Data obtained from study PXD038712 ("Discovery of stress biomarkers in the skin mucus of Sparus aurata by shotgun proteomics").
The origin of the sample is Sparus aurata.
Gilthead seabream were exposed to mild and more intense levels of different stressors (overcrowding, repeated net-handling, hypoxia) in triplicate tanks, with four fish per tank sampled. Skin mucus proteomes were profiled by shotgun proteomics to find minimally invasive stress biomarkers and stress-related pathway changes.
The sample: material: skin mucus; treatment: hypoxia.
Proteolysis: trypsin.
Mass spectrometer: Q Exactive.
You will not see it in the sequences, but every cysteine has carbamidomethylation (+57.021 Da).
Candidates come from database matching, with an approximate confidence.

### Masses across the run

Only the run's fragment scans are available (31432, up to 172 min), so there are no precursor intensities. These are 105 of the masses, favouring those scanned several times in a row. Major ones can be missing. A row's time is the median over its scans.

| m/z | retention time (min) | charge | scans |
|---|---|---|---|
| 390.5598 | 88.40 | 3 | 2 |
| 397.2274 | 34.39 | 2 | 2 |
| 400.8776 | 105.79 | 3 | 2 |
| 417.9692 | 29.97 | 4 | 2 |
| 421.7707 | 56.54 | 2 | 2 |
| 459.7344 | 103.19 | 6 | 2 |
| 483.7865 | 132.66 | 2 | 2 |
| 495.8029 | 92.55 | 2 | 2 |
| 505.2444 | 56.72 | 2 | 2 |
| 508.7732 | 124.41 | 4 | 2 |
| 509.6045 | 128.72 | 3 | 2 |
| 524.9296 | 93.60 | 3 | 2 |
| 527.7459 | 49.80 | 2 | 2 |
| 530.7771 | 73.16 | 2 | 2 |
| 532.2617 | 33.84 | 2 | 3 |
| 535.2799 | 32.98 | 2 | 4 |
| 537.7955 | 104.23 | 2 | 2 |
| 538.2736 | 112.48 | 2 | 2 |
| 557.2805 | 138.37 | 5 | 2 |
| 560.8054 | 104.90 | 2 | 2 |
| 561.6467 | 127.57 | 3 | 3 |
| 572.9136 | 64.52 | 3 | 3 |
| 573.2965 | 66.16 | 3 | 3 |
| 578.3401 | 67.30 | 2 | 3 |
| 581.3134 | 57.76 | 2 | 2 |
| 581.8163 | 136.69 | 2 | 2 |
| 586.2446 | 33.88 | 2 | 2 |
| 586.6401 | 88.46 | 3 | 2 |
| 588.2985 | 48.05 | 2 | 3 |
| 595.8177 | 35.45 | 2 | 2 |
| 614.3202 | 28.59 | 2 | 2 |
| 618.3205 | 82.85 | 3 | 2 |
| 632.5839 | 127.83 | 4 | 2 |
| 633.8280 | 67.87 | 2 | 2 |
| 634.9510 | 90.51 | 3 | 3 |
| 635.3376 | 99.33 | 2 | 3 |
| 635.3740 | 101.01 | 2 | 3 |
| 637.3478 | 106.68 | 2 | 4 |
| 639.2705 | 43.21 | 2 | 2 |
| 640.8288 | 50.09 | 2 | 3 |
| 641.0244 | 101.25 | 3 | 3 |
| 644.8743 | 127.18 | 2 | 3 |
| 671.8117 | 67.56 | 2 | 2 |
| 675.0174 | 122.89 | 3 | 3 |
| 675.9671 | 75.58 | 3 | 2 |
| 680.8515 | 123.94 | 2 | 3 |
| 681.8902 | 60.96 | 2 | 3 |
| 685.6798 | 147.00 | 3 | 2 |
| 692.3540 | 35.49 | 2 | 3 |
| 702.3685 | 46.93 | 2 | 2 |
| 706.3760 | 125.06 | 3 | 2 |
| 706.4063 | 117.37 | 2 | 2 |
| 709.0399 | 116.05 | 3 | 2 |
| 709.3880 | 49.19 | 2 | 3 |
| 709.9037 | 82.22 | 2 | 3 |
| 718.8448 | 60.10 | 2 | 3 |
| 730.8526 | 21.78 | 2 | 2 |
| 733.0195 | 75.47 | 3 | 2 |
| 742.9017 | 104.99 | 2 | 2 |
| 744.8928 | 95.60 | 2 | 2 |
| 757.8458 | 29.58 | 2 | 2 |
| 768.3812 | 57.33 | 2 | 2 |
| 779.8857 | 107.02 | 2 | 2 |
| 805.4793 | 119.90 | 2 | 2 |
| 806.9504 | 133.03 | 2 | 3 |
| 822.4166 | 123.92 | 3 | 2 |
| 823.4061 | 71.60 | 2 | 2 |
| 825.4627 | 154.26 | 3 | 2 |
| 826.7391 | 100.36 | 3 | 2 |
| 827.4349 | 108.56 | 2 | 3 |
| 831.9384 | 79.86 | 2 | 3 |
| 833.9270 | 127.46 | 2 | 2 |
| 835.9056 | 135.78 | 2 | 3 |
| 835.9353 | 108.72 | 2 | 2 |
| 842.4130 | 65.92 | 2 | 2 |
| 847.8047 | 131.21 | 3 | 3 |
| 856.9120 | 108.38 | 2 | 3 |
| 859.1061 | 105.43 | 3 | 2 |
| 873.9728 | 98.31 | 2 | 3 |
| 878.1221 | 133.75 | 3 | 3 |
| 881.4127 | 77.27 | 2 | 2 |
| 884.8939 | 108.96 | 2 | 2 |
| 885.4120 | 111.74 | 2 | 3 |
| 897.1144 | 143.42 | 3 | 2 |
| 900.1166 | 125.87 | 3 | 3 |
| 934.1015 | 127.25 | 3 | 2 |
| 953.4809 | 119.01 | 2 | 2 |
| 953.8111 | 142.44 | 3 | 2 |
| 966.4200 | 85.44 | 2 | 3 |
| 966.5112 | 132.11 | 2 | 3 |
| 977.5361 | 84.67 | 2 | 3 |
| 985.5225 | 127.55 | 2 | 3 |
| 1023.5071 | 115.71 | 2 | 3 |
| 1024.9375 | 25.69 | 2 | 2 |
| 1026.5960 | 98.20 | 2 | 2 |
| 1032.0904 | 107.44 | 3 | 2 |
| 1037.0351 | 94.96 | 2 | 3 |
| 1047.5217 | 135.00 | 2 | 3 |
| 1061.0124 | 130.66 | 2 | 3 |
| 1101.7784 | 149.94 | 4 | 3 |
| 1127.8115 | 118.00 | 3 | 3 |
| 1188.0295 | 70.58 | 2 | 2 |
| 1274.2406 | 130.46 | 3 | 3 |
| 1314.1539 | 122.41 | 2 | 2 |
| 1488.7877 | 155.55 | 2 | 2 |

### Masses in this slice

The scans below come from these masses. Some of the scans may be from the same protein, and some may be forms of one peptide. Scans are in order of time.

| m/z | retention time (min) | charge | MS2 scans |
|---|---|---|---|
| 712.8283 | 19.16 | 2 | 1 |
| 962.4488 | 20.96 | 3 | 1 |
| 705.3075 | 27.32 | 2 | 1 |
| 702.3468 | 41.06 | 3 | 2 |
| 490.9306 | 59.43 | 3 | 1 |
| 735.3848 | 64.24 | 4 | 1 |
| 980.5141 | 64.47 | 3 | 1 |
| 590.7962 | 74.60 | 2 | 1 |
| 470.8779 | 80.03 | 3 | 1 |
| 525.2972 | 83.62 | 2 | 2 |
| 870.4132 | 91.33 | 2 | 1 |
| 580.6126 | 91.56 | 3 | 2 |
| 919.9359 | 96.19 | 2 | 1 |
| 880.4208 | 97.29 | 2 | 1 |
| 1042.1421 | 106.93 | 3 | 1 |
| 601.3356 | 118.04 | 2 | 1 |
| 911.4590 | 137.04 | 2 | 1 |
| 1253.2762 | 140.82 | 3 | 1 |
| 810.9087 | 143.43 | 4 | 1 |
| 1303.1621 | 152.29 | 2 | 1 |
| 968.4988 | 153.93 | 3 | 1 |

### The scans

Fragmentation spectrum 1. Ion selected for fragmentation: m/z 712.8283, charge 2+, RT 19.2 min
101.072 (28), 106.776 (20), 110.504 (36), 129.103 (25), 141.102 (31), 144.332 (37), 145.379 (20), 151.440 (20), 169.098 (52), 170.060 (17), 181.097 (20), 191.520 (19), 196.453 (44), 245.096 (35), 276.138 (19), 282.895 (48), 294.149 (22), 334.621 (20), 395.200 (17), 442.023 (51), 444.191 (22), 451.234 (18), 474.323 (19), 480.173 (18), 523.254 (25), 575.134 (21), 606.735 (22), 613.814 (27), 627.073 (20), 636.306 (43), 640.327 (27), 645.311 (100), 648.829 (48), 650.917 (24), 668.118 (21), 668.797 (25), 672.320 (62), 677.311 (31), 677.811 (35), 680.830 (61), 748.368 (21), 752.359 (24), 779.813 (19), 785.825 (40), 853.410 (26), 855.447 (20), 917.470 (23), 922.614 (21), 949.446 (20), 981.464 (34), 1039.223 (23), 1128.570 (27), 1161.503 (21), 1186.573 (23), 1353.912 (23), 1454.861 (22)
Call: APM[Oxidation]QQTTQQTM[Oxidation]K
Confidence: 99%
Annotated peaks:
y2 294.149
y3 395.200
y4 523.254
y6 752.359
y7 853.410
y8 981.464
y11^2+ 677.311
b2 169.098
b4 444.191
y1-H2O 129.103
y2-H2O 276.138
y8-CH4SO 917.470
y11-CH4SO^2+ 645.311
y11-NH3^2+ 668.797
a2 141.102
prec-CH4SO^2+ 680.830
immonium Q 101.072
y11^2+ iso1 677.811

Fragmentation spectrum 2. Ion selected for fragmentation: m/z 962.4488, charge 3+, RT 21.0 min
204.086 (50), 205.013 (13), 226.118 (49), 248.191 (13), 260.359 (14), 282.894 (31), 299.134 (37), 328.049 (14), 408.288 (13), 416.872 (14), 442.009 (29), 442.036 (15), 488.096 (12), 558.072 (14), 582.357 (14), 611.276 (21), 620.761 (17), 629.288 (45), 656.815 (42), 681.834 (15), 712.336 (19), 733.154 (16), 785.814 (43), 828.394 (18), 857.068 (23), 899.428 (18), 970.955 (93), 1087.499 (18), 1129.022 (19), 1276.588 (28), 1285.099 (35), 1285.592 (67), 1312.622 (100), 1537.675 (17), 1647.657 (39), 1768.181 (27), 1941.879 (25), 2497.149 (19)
Call: STQPQSSTQPQSSTQPQSTAGTHTEQR
Confidence: 90%
Annotated peaks:
y7 828.394
y8 899.428
y12 1312.622
y12^2+ 656.815
y18^2+ 970.955
y21^2+ 1129.022
y24^2+ 1285.099
y24^3+ 857.068
b6 629.288
y13-NH3^2+ 712.336
y24-NH3^2+ 1276.588
b3-H2O 299.134
b6-H2O 611.276
int QP 226.118
y24^2+ iso1 1285.592

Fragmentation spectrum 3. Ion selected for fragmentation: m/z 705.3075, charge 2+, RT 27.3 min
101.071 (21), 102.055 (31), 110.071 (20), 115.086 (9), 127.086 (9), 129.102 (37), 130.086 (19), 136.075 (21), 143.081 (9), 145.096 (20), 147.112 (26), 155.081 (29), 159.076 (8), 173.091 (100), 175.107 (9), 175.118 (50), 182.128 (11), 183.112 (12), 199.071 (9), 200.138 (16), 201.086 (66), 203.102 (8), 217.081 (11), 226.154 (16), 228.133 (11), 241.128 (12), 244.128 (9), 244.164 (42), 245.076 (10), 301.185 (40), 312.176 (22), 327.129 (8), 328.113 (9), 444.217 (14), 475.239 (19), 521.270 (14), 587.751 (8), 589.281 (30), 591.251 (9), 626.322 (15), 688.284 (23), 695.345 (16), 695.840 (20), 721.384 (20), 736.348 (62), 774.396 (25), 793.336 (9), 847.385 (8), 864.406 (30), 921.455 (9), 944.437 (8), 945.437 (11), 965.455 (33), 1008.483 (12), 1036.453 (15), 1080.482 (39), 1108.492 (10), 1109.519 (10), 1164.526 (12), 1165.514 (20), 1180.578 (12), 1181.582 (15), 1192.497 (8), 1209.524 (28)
Call: AEEDTQFNYHR
Confidence: 99%
Annotated peaks:
y1 175.118
y2 312.176
y3 475.239
y4 589.281
y5 736.348
y6 864.406
y7 965.455
y8 1080.482
y9 1209.524
b2 201.086
y6-NH3 847.385
y9-NH3 1192.497
a2 173.091
int DT-H2O 199.071
int DT 217.081
int ED 245.076
immonium Q 101.071
immonium E 102.055
immonium H 110.071
immonium Y 136.075

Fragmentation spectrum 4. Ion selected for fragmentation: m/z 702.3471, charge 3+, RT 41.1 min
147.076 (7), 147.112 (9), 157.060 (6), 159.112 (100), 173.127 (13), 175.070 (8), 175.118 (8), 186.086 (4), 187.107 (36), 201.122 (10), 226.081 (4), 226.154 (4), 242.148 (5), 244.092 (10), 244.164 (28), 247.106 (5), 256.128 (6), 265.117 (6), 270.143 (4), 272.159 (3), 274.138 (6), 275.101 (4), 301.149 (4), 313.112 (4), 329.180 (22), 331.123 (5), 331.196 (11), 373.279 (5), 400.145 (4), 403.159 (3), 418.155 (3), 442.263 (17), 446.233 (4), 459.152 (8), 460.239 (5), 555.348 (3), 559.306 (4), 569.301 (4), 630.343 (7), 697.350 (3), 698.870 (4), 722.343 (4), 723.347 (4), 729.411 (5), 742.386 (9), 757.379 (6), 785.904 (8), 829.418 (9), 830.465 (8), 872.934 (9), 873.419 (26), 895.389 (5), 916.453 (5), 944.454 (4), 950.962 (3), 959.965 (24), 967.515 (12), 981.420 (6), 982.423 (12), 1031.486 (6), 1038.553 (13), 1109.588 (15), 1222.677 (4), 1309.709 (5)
Call: SVSSSSSSSSLAAHTVAVESPK
Confidence: 99%
Annotated peaks:
y1 147.112
y2 244.164
y3 331.196
y4 460.239
y5 559.306
y6 630.343
y7 729.411
y8 830.465
y9 967.515
y10 1038.553
y11 1109.588
y12 1222.677
y13 1309.709
y14^2+ 698.870
y15^2+ 742.386
y16^2+ 785.904
y17^2+ 829.418
y18^2+ 872.934
y19^2+ 916.453
y20^2+ 959.965
b2 187.107
b3 274.138
y2-H2O 226.154
y20-H2O^2+ 950.962
b3-H2O 256.128
a2 159.112
int SS-CO 147.076
int SS-H2O 157.060
int SL-CO 173.127
int SS 175.070
int SL 201.122
int SLA 272.159

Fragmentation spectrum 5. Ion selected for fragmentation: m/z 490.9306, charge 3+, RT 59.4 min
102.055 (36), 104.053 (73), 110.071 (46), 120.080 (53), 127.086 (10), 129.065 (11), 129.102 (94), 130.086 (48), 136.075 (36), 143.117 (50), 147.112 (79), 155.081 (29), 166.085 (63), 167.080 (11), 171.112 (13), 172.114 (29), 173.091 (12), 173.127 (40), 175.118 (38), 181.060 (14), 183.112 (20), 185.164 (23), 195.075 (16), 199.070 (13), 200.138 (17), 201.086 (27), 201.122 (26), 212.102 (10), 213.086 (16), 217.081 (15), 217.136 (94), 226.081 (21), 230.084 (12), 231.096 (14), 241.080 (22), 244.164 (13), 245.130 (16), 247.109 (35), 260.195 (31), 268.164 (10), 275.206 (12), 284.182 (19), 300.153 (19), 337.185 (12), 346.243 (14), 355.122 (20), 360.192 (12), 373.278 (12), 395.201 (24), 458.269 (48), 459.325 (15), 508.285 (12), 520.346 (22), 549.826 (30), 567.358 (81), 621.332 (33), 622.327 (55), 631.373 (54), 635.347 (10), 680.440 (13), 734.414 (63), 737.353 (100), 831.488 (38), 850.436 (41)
Call: EENPGISIGDIAKK
Confidence: 99%
Annotated peaks:
y1 147.112
y2 275.206
y3 346.243
y4 459.325
y6 631.373
y8 831.488
y11^2+ 549.826
y1-H2O 129.102
y1-NH3 130.086
b2-H2O 241.080
b3-H2O 355.122
a1 102.055
a2 231.096
Apparently also in the isolation window: MLDNLGYR [z=2] - y1 175.118, b2 245.130, y3 395.201, y4 508.285, y5 622.327, y6 737.353, y7 850.436

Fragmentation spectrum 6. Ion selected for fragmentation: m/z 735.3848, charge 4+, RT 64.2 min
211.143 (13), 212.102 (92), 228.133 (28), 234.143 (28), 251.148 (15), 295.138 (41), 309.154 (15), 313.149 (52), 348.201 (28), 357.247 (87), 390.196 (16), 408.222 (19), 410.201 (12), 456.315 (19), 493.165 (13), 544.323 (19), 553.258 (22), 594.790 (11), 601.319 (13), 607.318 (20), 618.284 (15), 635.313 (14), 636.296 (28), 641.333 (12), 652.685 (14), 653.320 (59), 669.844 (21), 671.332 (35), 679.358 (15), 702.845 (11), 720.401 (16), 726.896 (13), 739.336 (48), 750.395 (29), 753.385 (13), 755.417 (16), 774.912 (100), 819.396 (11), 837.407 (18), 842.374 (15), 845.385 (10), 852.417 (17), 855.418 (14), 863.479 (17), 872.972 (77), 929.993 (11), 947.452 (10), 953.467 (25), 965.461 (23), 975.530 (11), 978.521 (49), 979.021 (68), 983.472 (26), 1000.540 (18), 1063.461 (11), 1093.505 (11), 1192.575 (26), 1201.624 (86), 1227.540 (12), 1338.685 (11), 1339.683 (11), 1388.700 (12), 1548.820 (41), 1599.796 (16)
Call: ETKPSQPSQPNPVPLHPETSTTEVPIK
Confidence: 90%
Annotated peaks:
y3 357.247
y4 456.315
y9 975.530
y11 1201.624
y11^2+ 601.319
y12 1338.685
y12^2+ 669.844
y14 1548.820
y14^2+ 774.912
y16^2+ 872.972
y17^2+ 929.993
y18^2+ 978.521
y18^3+ 652.685
b6 671.332
b8 855.418
b9 983.472
b6-H2O 653.320
b8-H2O 837.407
b9-H2O 965.461
int PL 211.143
int PN 212.102
int LH 251.148
int PSQ-H2O 295.138
int PNP 309.154
int PSQ 313.149
int PLH 348.201
int PNPV 408.222
int PSQP 410.201
int PVPLH 544.323
y18^2+ iso1 979.021
y12 iso1 1339.683

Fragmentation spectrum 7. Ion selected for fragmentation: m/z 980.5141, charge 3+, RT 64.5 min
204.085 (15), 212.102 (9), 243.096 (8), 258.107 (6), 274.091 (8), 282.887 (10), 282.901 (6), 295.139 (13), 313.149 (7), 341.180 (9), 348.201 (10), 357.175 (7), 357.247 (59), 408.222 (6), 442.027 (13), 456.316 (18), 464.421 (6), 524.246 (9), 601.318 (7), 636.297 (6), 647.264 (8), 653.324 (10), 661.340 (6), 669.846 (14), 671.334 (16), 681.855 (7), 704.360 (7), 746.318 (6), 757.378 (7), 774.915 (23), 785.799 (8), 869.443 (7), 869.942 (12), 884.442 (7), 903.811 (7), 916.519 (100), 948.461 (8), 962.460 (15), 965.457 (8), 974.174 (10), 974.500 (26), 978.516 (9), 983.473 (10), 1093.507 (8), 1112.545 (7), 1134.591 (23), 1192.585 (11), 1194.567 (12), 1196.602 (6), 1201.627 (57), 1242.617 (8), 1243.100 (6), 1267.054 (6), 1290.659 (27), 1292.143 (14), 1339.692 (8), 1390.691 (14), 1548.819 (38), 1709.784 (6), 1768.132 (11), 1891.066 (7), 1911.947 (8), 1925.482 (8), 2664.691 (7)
Call: ETKPSQPSQPNPVPLHPETSTTEVPIK via the M+1 peak
Confidence: 90%
Annotated peaks:
y3 357.247
y4 456.316
y11 1201.627
y11^2+ 601.318
y12^2+ 669.846
y14 1548.819
y14^2+ 774.915
y18^2+ 978.516
y21^2+ 1134.591
y24^2+ 1290.659
b6 671.334
b9 983.473
b11 1194.567
b13 1390.691
b16^2+ 869.443
y12-NH3^2+ 661.340
b3-H2O 341.180
b6-H2O 653.324
b9-H2O 965.457
prec-H2O^3+ 974.174
prec-NH3^3+ 974.500
int PN 212.102
int PSQ-H2O 295.139
int PSQ 313.149
int PLH 348.201
int PNPV 408.222
int PSQPN 524.246
b16^2+ iso1 869.942

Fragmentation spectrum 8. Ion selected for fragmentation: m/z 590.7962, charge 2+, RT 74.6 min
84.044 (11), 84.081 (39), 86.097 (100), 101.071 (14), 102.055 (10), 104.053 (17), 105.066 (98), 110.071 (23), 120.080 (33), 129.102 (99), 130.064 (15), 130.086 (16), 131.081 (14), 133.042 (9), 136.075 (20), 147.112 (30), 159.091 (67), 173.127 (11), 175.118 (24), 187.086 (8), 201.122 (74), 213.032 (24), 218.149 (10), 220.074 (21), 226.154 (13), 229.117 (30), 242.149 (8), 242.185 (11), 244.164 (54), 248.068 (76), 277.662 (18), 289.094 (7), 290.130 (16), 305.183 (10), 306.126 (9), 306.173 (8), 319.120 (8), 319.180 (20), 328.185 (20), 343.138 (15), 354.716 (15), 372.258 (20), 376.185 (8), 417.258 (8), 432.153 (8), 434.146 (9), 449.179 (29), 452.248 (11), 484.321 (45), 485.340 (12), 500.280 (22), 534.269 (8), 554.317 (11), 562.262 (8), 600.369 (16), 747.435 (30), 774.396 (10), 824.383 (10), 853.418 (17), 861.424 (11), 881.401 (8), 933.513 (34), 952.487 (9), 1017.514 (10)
Call: SCWFDIKPK
Confidence: 99%
Annotated peaks:
y1 147.112
y2 244.164
y3 372.258
y4 485.340
y5 600.369
y6 747.435
y7 933.513
b2 248.068
b3 434.146
y1-H2O 129.102
y1-NH3 130.086
y2-H2O 226.154
a2 220.074
int FDI 376.185
int WFD 449.179
int WFDI 562.262
immonium K-NH3 84.081
immonium L/I 86.097
immonium F 120.080
immonium C(cam) 133.042
immonium W 159.091

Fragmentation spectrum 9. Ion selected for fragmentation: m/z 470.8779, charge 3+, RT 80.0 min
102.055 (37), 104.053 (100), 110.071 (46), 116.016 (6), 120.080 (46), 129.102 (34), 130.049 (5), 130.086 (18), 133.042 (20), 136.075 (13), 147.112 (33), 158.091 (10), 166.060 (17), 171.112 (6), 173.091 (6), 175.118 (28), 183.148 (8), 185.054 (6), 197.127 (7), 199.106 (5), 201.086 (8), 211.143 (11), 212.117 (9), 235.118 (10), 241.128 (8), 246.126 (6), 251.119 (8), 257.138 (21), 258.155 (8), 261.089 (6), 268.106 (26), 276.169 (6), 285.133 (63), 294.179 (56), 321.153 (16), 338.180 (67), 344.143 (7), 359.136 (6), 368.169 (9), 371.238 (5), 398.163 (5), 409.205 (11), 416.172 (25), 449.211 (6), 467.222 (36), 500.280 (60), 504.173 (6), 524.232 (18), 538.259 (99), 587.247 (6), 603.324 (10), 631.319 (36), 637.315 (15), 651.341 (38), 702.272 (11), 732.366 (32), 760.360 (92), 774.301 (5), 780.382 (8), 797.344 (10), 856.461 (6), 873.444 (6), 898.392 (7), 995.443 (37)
Call: MFHPTCLDDFK
Confidence: 99%
Annotated peaks:
y1 147.112
y2 294.179
y3 409.205
y4 524.232
y5 637.315
y6 797.344
y7 898.392
y8 995.443
b3 416.172
b6 774.301
y1-H2O 129.102
y1-NH3 130.086
y2-H2O 276.169
b3-H2O 398.163
a2 251.119
int LDD 344.143
int PTC 359.136
int CLDD 504.173
int PTCLD 587.247
int PTCLDD 702.272
immonium M 104.053
immonium H 110.071
immonium F 120.080
immonium C(cam) 133.042
Apparently also in the isolation window: TRLEMEIAEYR [z=3] - y1 175.118, b2 258.155, y2 338.180, b3 371.238, y3 467.222, b4 500.280, y4 538.259, b5 631.319, y5 651.341, b6 760.360, y6 780.382, b7 873.444

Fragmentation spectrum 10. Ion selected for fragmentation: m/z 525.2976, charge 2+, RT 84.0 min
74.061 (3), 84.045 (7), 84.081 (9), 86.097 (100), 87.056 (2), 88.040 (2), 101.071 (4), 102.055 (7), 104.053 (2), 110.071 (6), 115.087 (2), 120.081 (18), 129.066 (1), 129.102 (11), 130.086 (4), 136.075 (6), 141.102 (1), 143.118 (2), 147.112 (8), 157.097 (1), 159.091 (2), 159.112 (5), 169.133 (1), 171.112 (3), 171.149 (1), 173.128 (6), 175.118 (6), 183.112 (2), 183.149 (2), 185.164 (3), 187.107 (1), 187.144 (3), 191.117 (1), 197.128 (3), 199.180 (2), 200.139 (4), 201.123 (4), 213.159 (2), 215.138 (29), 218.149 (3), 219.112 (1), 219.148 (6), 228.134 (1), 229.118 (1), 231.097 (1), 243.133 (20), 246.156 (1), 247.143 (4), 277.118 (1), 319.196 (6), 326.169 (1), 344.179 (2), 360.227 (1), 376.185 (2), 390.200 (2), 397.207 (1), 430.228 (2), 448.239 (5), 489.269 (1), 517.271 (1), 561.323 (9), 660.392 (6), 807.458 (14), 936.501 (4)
Call: IEFVLETAK
Confidence: 99%
Annotated peaks:
y1 147.112
y2 218.149
y3 319.196
y4 448.239
y5 561.323
y6 660.392
y7 807.458
y8 936.501
b2 243.133
b3 390.200
b4 489.269
y1-H2O 129.102
y1-NH3 130.086
y2-H2O 200.139
y2-NH3 201.123
y4-H2O 430.228
a2 215.138
int VL-CO 185.164
int VL 213.159
int FV-CO 219.148
int ET 231.097
int FV 247.143
int EF 277.118
int LET-H2O 326.169
int LET 344.179
int FVL 360.227
int EFV 376.185
immonium T 74.061
immonium E-H2O 84.045
immonium K-NH3 84.081
immonium L/I 86.097
immonium E 102.055
immonium F 120.081

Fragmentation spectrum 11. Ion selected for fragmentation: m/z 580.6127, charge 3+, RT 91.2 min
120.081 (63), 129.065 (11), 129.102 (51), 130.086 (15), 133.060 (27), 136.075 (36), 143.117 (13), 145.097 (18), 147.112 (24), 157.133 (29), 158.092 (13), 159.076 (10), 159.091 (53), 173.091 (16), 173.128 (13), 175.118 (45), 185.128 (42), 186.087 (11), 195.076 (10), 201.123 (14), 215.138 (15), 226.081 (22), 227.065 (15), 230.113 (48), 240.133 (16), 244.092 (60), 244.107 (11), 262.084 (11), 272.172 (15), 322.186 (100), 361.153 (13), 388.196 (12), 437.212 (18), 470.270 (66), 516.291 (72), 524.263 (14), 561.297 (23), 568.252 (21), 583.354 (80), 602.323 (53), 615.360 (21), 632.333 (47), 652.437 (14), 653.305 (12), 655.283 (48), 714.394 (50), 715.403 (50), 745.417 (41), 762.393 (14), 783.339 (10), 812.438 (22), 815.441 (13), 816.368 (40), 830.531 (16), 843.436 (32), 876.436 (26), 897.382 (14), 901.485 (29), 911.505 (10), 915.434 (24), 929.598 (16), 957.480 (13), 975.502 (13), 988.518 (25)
Call: VRVDIMENQSMDFR
Confidence: 99%
Annotated peaks:
y1 175.118
y2 322.186
y3 437.212
y4 568.252
y5 655.283
y6 783.339
y7 897.382
b4 470.270
b5 583.354
b6 714.394
b7 843.436
b8 957.480
y1-NH3 158.092
b2-NH3^2+ 120.081
a7 815.441

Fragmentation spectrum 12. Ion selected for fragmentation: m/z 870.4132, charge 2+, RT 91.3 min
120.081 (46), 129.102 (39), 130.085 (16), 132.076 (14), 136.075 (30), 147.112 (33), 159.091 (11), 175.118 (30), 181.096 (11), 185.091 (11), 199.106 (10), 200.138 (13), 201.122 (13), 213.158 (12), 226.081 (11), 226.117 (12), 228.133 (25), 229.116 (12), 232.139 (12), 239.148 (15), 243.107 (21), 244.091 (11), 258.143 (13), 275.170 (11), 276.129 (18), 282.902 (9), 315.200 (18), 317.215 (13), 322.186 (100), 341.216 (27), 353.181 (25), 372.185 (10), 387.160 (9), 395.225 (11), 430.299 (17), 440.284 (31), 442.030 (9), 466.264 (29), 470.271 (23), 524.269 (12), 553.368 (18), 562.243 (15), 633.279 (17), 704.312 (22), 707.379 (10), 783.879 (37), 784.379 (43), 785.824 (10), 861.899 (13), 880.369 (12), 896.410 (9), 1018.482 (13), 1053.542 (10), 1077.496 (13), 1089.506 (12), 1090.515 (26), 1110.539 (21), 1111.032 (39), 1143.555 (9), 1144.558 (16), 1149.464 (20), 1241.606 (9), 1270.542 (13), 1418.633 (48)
Same neutral mass as scan 11, at another charge and at about the same time. The peaks in common include scan 11's b4, y1 and y2.
Call: VRVDIMENQSMDFR
Confidence: 60%
Other contenders: anything else (40%)
Annotated peaks:
y1 175.118
y2 322.186
y10 1270.542
b4 470.271
b12 1418.633
b2-NH3 239.148
prec-NH3^2+ 861.899
immonium F 120.081

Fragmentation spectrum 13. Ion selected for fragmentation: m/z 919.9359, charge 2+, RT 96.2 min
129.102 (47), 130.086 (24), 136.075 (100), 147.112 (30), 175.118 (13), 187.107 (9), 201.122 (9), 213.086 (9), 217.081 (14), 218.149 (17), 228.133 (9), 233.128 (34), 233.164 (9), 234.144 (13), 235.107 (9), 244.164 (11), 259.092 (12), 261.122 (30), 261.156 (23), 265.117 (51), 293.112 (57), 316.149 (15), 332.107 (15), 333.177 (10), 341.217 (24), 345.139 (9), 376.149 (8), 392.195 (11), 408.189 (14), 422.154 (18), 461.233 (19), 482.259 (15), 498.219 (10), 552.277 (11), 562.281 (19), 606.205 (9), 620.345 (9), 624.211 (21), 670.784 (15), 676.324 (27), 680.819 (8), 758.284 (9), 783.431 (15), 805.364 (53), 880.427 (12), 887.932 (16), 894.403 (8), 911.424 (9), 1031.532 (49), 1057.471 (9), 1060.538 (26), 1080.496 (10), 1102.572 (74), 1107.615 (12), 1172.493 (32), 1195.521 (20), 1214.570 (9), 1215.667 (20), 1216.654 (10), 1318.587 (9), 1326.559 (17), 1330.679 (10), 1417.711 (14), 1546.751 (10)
Call: YEESDIALLENTGADAK
Confidence: 99%
Annotated peaks:
y1 147.112
y2 218.149
y3 333.177
y5 461.233
y6 562.281
y7 676.324
y8 805.364
y10 1031.532
y11 1102.572
y13 1330.679
y14 1417.711
y15 1546.751
b2 293.112
b3 422.154
b5 624.211
y1-H2O 129.102
y1-NH3 130.086
y2-NH3 201.122
y3-NH3 316.149
b5-H2O 606.205
a2 265.117
prec-NH3^2+ 911.424
int ES 217.081
int EE 259.092
int ESD 332.107
int ENT 345.139
immonium Y 136.075

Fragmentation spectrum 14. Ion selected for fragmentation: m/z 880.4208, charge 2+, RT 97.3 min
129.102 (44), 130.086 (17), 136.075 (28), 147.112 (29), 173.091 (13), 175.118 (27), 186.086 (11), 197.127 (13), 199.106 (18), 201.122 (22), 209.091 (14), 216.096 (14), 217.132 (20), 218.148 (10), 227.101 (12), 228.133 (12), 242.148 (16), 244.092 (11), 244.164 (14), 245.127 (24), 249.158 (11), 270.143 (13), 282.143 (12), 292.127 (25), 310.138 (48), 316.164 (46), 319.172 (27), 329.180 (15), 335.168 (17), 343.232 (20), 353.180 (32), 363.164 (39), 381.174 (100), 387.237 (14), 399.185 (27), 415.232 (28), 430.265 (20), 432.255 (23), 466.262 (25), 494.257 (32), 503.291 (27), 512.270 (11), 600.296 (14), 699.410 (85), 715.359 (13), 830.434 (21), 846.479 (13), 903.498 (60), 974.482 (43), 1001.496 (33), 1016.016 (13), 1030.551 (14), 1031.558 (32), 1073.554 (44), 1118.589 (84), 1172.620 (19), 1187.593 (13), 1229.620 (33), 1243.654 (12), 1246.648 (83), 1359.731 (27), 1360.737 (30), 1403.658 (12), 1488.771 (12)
Call: VEQDEESIDWVSPVK
Confidence: 90%
Annotated peaks:
y1 147.112
y3 343.232
y4 430.265
y7 830.434
y9 1030.551
y12 1403.658
y1-H2O 129.102
y1-NH3 130.086
a2 201.122
a3 329.180
Apparently also in the isolation window: ASIPFAVVGSNQQIEAK [z=2] - y2 218.148, y9 974.482, y10 1073.554, y11 1172.620, y12 1243.654

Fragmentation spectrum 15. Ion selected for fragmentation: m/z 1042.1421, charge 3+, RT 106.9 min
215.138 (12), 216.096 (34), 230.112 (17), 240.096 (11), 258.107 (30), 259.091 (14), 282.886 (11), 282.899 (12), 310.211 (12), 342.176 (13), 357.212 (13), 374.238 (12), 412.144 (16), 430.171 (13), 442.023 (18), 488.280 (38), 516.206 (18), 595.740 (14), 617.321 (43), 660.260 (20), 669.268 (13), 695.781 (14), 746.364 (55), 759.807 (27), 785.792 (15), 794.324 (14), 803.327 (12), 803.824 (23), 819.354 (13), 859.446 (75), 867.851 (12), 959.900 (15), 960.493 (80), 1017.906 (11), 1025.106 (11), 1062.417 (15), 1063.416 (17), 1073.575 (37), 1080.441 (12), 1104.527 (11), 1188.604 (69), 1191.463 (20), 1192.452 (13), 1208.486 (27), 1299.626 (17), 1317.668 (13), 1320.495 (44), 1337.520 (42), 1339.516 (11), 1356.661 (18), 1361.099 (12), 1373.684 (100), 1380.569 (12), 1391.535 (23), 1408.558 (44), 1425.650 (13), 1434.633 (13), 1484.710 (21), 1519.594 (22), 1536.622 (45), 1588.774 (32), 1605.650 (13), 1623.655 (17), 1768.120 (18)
Call: QEFEERMEEEAQSQGQDLTLEENQVK
Confidence: 99%
Annotated peaks:
y3 374.238
y4 488.280
y5 617.321
y6 746.364
y7 859.446
y8 960.493
y9 1073.575
y10 1188.604
y12 1373.684
y14 1588.774
b2 258.107
b6 819.354
b9 1208.486
b10 1337.520
b10^2+ 669.268
b11 1408.558
b12 1536.622
b13 1623.655
y3-NH3 357.212
y11-NH3 1299.626
y12-NH3 1356.661
y13-NH3 1484.710
b2-H2O 240.096
b4-H2O 516.206
b8-NH3 1062.417
b9-NH3 1191.463
b9-H2O^2+ 595.740
b10-NH3 1320.495
b10-H2O^2+ 660.260
b11-NH3 1391.535
b11-H2O^2+ 695.781
b12-NH3 1519.594
b12-H2O^2+ 759.807
b13-H2O 1605.650
b13-H2O^2+ 803.327
b14-NH3^2+ 867.851
b16-H2O^2+ 959.900
b17-NH3^2+ 1017.906
a2 230.112
a11 1380.569
int LT 215.138
int QS 216.096
int EE 259.091
int NQV 342.176
b13-H2O^2+ iso1 803.824
b8-NH3 iso1 1063.416

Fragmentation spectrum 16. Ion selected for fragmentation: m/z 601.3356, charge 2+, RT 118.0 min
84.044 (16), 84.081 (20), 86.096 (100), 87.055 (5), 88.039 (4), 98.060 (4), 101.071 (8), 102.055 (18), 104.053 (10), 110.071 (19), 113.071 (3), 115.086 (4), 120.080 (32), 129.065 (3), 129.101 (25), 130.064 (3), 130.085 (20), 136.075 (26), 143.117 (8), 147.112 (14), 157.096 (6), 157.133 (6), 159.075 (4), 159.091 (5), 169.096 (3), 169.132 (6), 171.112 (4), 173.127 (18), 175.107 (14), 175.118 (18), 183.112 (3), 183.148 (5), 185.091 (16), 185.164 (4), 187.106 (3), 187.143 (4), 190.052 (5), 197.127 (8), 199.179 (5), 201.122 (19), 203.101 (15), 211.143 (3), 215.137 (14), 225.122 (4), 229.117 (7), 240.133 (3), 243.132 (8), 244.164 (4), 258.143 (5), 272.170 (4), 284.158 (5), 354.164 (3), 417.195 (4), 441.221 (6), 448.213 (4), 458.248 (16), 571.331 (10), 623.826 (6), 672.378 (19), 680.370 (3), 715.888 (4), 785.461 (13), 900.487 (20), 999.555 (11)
Call: TTVDLTLPWR
Confidence: 90%
Annotated peaks:
y1 175.118
y3 458.248
y4 571.331
y5 672.378
y6 785.461
y7 900.487
y8 999.555
b2 203.101
b4 417.195
y3-NH3 441.221
b2-H2O 185.091
b3-H2O 284.158
a2 175.107
immonium L/I 86.096
immonium D 88.039
immonium W 159.091

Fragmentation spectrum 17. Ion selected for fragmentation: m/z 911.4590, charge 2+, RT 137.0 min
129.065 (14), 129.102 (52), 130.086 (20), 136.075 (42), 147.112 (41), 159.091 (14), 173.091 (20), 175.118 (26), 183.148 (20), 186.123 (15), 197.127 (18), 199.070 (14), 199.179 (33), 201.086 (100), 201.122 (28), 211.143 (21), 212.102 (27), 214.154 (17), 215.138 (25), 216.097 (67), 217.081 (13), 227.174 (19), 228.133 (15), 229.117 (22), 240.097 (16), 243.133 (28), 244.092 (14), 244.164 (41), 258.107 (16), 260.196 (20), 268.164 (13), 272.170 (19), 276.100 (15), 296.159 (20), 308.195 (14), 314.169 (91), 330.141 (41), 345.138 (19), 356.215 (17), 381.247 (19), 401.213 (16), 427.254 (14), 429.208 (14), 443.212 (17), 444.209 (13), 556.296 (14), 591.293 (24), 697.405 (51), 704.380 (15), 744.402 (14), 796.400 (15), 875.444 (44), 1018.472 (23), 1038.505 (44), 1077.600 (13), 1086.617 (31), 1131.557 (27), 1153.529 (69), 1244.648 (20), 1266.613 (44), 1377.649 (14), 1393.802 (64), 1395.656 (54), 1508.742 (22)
Call: EALIEIDYGNLSEDLK
Confidence: 99%
Annotated peaks:
y1 147.112
y2 260.196
y5 591.293
y6 704.380
y8 875.444
y9 1038.505
y10 1153.529
y11 1266.613
y12 1395.656
y13 1508.742
b2 201.086
b3 314.169
b4 427.254
b5 556.296
y1-H2O 129.102
y1-NH3 130.086
y12-H2O 1377.649
b3-H2O 296.159
a2 173.091
int SE-H2O 199.070
int LI-CO 199.179
int LS 201.122
int IE-CO 215.138
int SE 217.081
int LI 227.174
int NL 228.133
int ID 229.117
int IE 243.133
int LIE 356.215
int NLSE 444.209
immonium Y 136.075

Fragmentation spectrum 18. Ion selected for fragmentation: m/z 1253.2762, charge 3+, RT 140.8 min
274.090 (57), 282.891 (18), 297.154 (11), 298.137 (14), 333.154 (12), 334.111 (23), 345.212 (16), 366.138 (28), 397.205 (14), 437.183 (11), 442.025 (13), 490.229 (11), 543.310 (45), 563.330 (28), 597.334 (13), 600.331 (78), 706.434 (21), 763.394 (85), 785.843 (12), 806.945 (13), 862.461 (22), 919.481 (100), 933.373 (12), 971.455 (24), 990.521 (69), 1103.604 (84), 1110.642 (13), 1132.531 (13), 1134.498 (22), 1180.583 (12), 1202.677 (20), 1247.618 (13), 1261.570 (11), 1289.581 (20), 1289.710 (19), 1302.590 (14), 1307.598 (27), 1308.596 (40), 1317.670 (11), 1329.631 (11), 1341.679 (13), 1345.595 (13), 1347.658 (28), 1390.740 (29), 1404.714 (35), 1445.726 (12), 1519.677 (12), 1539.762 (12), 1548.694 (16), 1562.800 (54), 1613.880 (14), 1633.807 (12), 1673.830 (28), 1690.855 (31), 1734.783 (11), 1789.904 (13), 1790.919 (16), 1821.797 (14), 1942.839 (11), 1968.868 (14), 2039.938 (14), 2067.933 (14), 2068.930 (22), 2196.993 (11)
Call: EFGCEQSLLSRPDGSASFVQGDTSVLAGVYGPAEVK
Confidence: 99%
Annotated peaks:
y5 543.310
y6 600.331
y7 763.394
y8 862.461
y9 919.481
y10 990.521
y11 1103.604
y12 1202.677
y13 1289.710
y14 1390.740
y16 1562.800
y17 1690.855
y27^2+ 1347.658
b11 1307.598
b13 1519.677
b17 1821.797
b18 1968.868
b19 2067.933
y17-NH3 1673.830
b8-H2O 933.373
b11-H2O 1289.581
a19 2039.938
int PAE 298.137
int PAEV 397.205
b11 iso1 1308.596
b19 iso1 2068.930

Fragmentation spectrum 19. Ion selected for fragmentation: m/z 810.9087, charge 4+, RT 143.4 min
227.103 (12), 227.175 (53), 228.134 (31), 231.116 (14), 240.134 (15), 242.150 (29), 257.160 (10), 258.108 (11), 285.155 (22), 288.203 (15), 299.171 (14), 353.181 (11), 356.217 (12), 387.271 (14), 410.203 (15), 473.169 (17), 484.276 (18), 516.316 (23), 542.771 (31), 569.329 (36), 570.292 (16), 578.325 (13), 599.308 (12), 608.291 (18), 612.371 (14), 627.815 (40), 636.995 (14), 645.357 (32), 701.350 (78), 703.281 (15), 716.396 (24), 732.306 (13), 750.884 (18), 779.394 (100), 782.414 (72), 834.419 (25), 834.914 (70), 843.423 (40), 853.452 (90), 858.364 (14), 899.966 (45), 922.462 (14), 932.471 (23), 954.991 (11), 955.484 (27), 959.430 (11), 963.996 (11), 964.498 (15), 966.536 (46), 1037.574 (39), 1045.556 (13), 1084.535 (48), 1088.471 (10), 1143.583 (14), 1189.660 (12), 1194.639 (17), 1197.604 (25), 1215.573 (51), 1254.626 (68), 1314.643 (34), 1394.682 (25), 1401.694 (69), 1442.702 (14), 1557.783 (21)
Call: LLEQKPEMDMVQLQGVFGCALAHEEVIR
Confidence: 99%
Annotated peaks:
y2 288.203
y3 387.271
y4 516.316
y5 645.357
y6 782.414
y7 853.452
y7^3+ 285.155
y8 966.536
y9 1037.574
y10 1197.604
y10^2+ 599.308
y11 1254.626
y11^2+ 627.815
y12 1401.694
y12^2+ 701.350
y13^2+ 750.884
y14 1557.783
y14^2+ 779.394
y15^2+ 843.423
y16^2+ 899.966
y17^2+ 963.996
b2 227.175
b3 356.217
b4 484.276
b5 612.371
b9 1084.535
b9^2+ 542.771
b10 1215.573
b10^2+ 608.291
b11 1314.643
b12 1442.702
y15-H2O^2+ 834.419
y15-NH3^2+ 834.914
y17-H2O^2+ 954.991
y17-NH3^2+ 955.484
int PE 227.103
int VQ 228.134
int MV 231.116
int QL 242.150
int QK 257.160
int EQ 258.108
int LQG 299.171
int PEMD 473.169
int PEMDMV 703.281
y17^2+ iso1 964.498

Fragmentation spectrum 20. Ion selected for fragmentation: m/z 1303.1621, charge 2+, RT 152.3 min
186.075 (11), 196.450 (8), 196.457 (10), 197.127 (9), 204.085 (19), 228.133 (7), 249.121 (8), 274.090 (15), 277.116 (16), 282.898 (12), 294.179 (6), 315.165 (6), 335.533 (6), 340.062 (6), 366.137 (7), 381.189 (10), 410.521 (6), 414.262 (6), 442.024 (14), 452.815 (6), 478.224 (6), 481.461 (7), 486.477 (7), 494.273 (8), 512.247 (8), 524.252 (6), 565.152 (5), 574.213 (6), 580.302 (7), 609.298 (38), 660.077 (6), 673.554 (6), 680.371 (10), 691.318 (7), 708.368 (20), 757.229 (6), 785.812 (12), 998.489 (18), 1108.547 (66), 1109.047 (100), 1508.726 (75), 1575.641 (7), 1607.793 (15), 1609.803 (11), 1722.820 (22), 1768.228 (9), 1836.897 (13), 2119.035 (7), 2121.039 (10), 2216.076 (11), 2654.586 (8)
Call: EFIPPWLDVPGQIDFAAEEYLR
Confidence: 90%
Annotated peaks:
y4 580.302
y13 1508.726
y15 1722.820
y18 2119.035
y19 2216.076
y19^2+ 1108.547
b2 277.116
b8 998.489
b14 1607.793
a2 249.121
int PPW 381.189
int IPPW 494.273
int PWLD 512.247
int PPWLD 609.298
int PPWLDV 708.368
y19^2+ iso1 1109.047

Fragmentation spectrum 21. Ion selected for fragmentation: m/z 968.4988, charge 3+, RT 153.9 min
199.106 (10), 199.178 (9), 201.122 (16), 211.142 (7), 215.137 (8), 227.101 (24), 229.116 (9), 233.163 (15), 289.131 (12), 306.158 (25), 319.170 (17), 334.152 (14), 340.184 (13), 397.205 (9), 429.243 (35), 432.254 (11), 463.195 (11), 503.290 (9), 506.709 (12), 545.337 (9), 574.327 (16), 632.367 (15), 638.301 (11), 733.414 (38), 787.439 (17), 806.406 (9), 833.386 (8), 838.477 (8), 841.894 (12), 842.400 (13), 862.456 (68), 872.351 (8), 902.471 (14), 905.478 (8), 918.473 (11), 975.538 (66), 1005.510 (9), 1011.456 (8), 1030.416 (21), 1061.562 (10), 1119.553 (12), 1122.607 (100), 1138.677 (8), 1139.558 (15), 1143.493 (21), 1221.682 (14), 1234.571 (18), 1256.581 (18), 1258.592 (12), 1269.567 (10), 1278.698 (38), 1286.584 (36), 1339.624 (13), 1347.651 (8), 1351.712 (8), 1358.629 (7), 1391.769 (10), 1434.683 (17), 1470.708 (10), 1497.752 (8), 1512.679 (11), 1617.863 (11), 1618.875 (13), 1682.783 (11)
Call: WFEVSPHQAGFPELGVFIETSLLGSR
Confidence: 99%
Annotated peaks:
y3 319.170
y4 432.254
y5 545.337
y6 632.367
y7 733.414
y8 862.456
y9 975.538
y10 1122.607
y11 1221.682
y12 1278.698
y13 1391.769
y15 1617.863
b2 334.152
b3 463.195
b8 1011.456
b11 1286.584
b13 1512.679
b15 1682.783
b15^2+ 841.894
y17-H2O^2+ 902.471
b11-NH3 1269.567
b15-NH3^2+ 833.386
a2 306.158
a11 1258.592
int PE-CO 199.106
int SL 201.122
int PE 227.101
int EV 229.116
int PEL 340.184
int PELG 397.205
int PHQAGF 638.301
b15^2+ iso1 842.400
y15 iso1 1618.875

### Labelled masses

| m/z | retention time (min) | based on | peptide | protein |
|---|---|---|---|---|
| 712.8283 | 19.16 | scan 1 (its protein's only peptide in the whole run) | APM[Oxidation]QQTTQQTM[Oxidation]K | Plectin b (A0A671WL22) (rests on one peptide) |
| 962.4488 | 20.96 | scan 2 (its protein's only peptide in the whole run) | STQPQSSTQPQSSTQPQSTAGTHTEQR | MCM6 (rests on one peptide) |
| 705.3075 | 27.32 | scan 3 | AEEDTQFNYHR | SMC1A |
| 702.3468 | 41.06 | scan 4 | SVSSSSSSSSLAAHTVAVESPK | aspscr1 |
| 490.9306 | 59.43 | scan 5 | EENPGISIGDIAKK | HMGB2 |
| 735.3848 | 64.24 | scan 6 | ETKPSQPSQPNPVPLHPETSTTEVPIK | aspscr1 |
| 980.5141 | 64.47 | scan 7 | ETKPSQPSQPNPVPLHPETSTTEVPIK via the M+1 peak | aspscr1 |
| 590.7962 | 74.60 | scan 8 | SCWFDIKPK | GSTM3 |
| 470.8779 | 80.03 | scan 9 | MFHPTCLDDFK | GSTM3 |
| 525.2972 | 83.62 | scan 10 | IEFVLETAK | Cytosolic phospholipase A2 gamma-like (A0A671V3Z8) |
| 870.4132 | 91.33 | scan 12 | VRVDIMENQSMDFR (uncertain) | GSTM3, if the peptide is right |
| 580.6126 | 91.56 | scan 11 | VRVDIMENQSMDFR | GSTM3 |
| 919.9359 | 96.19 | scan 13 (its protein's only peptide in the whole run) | YEESDIALLENTGADAK | SETD3 (rests on one peptide) |
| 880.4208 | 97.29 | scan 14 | VEQDEESIDWVSPVK | ZNF687 |
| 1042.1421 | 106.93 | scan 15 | QEFEERMEEEAQSQGQDLTLEENQVK | SMC1A |
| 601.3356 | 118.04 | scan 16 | TTVDLTLPWR | aspscr1 |
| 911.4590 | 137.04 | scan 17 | EALIEIDYGNLSEDLK | SMC1A |
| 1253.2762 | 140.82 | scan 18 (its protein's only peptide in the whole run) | EFGCEQSLLSRPDGSASFVQGDTSVLAGVYGPAEVK | EXOSC5 (rests on one peptide) |
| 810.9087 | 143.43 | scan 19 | LLEQKPEMDMVQLQGVFGCALAHEEVIR | Cytosolic phospholipase A2 gamma-like (A0A671V3Z8) |
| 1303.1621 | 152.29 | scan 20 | EFIPPWLDVPGQIDFAAEEYLR | Cytosolic phospholipase A2 gamma-like (A0A671V3Z8) |
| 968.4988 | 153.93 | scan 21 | WFEVSPHQAGFPELGVFIETSLLGSR | Cytosolic phospholipase A2 gamma-like (A0A671V3Z8) |

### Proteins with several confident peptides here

- Scans 3, 15 and 17: 3 peptides of Structural maintenance of chromosomes protein (SMC1A, A0A671XB76). These scans cover residues 178-188, 348-373 and 975-990 of its 1231 residues.
- Scans 4, 6, 7 and 16: 3 peptides of ASPSCR1 tether for SLC2A4, UBX domain containing (aspscr1, A0A671TLF3). These scans cover residues 53-62, 196-222 and 318-339 of its 613 residues.
- Scans 8, 9 and 11: 3 peptides of glutathione transferase (GSTM3, A0A671TME4). These scans cover residues 44-52, 95-108 and 168-178 of its 219 residues. Scan 12 may belong here too.
- Scans 10, 19, 20 and 21: 4 peptides of Cytosolic phospholipase A2 gamma-like (LOC115595921, A0A671V3Z8). These scans cover residues 223-248, 254-303 and 546-554 of its 577 residues.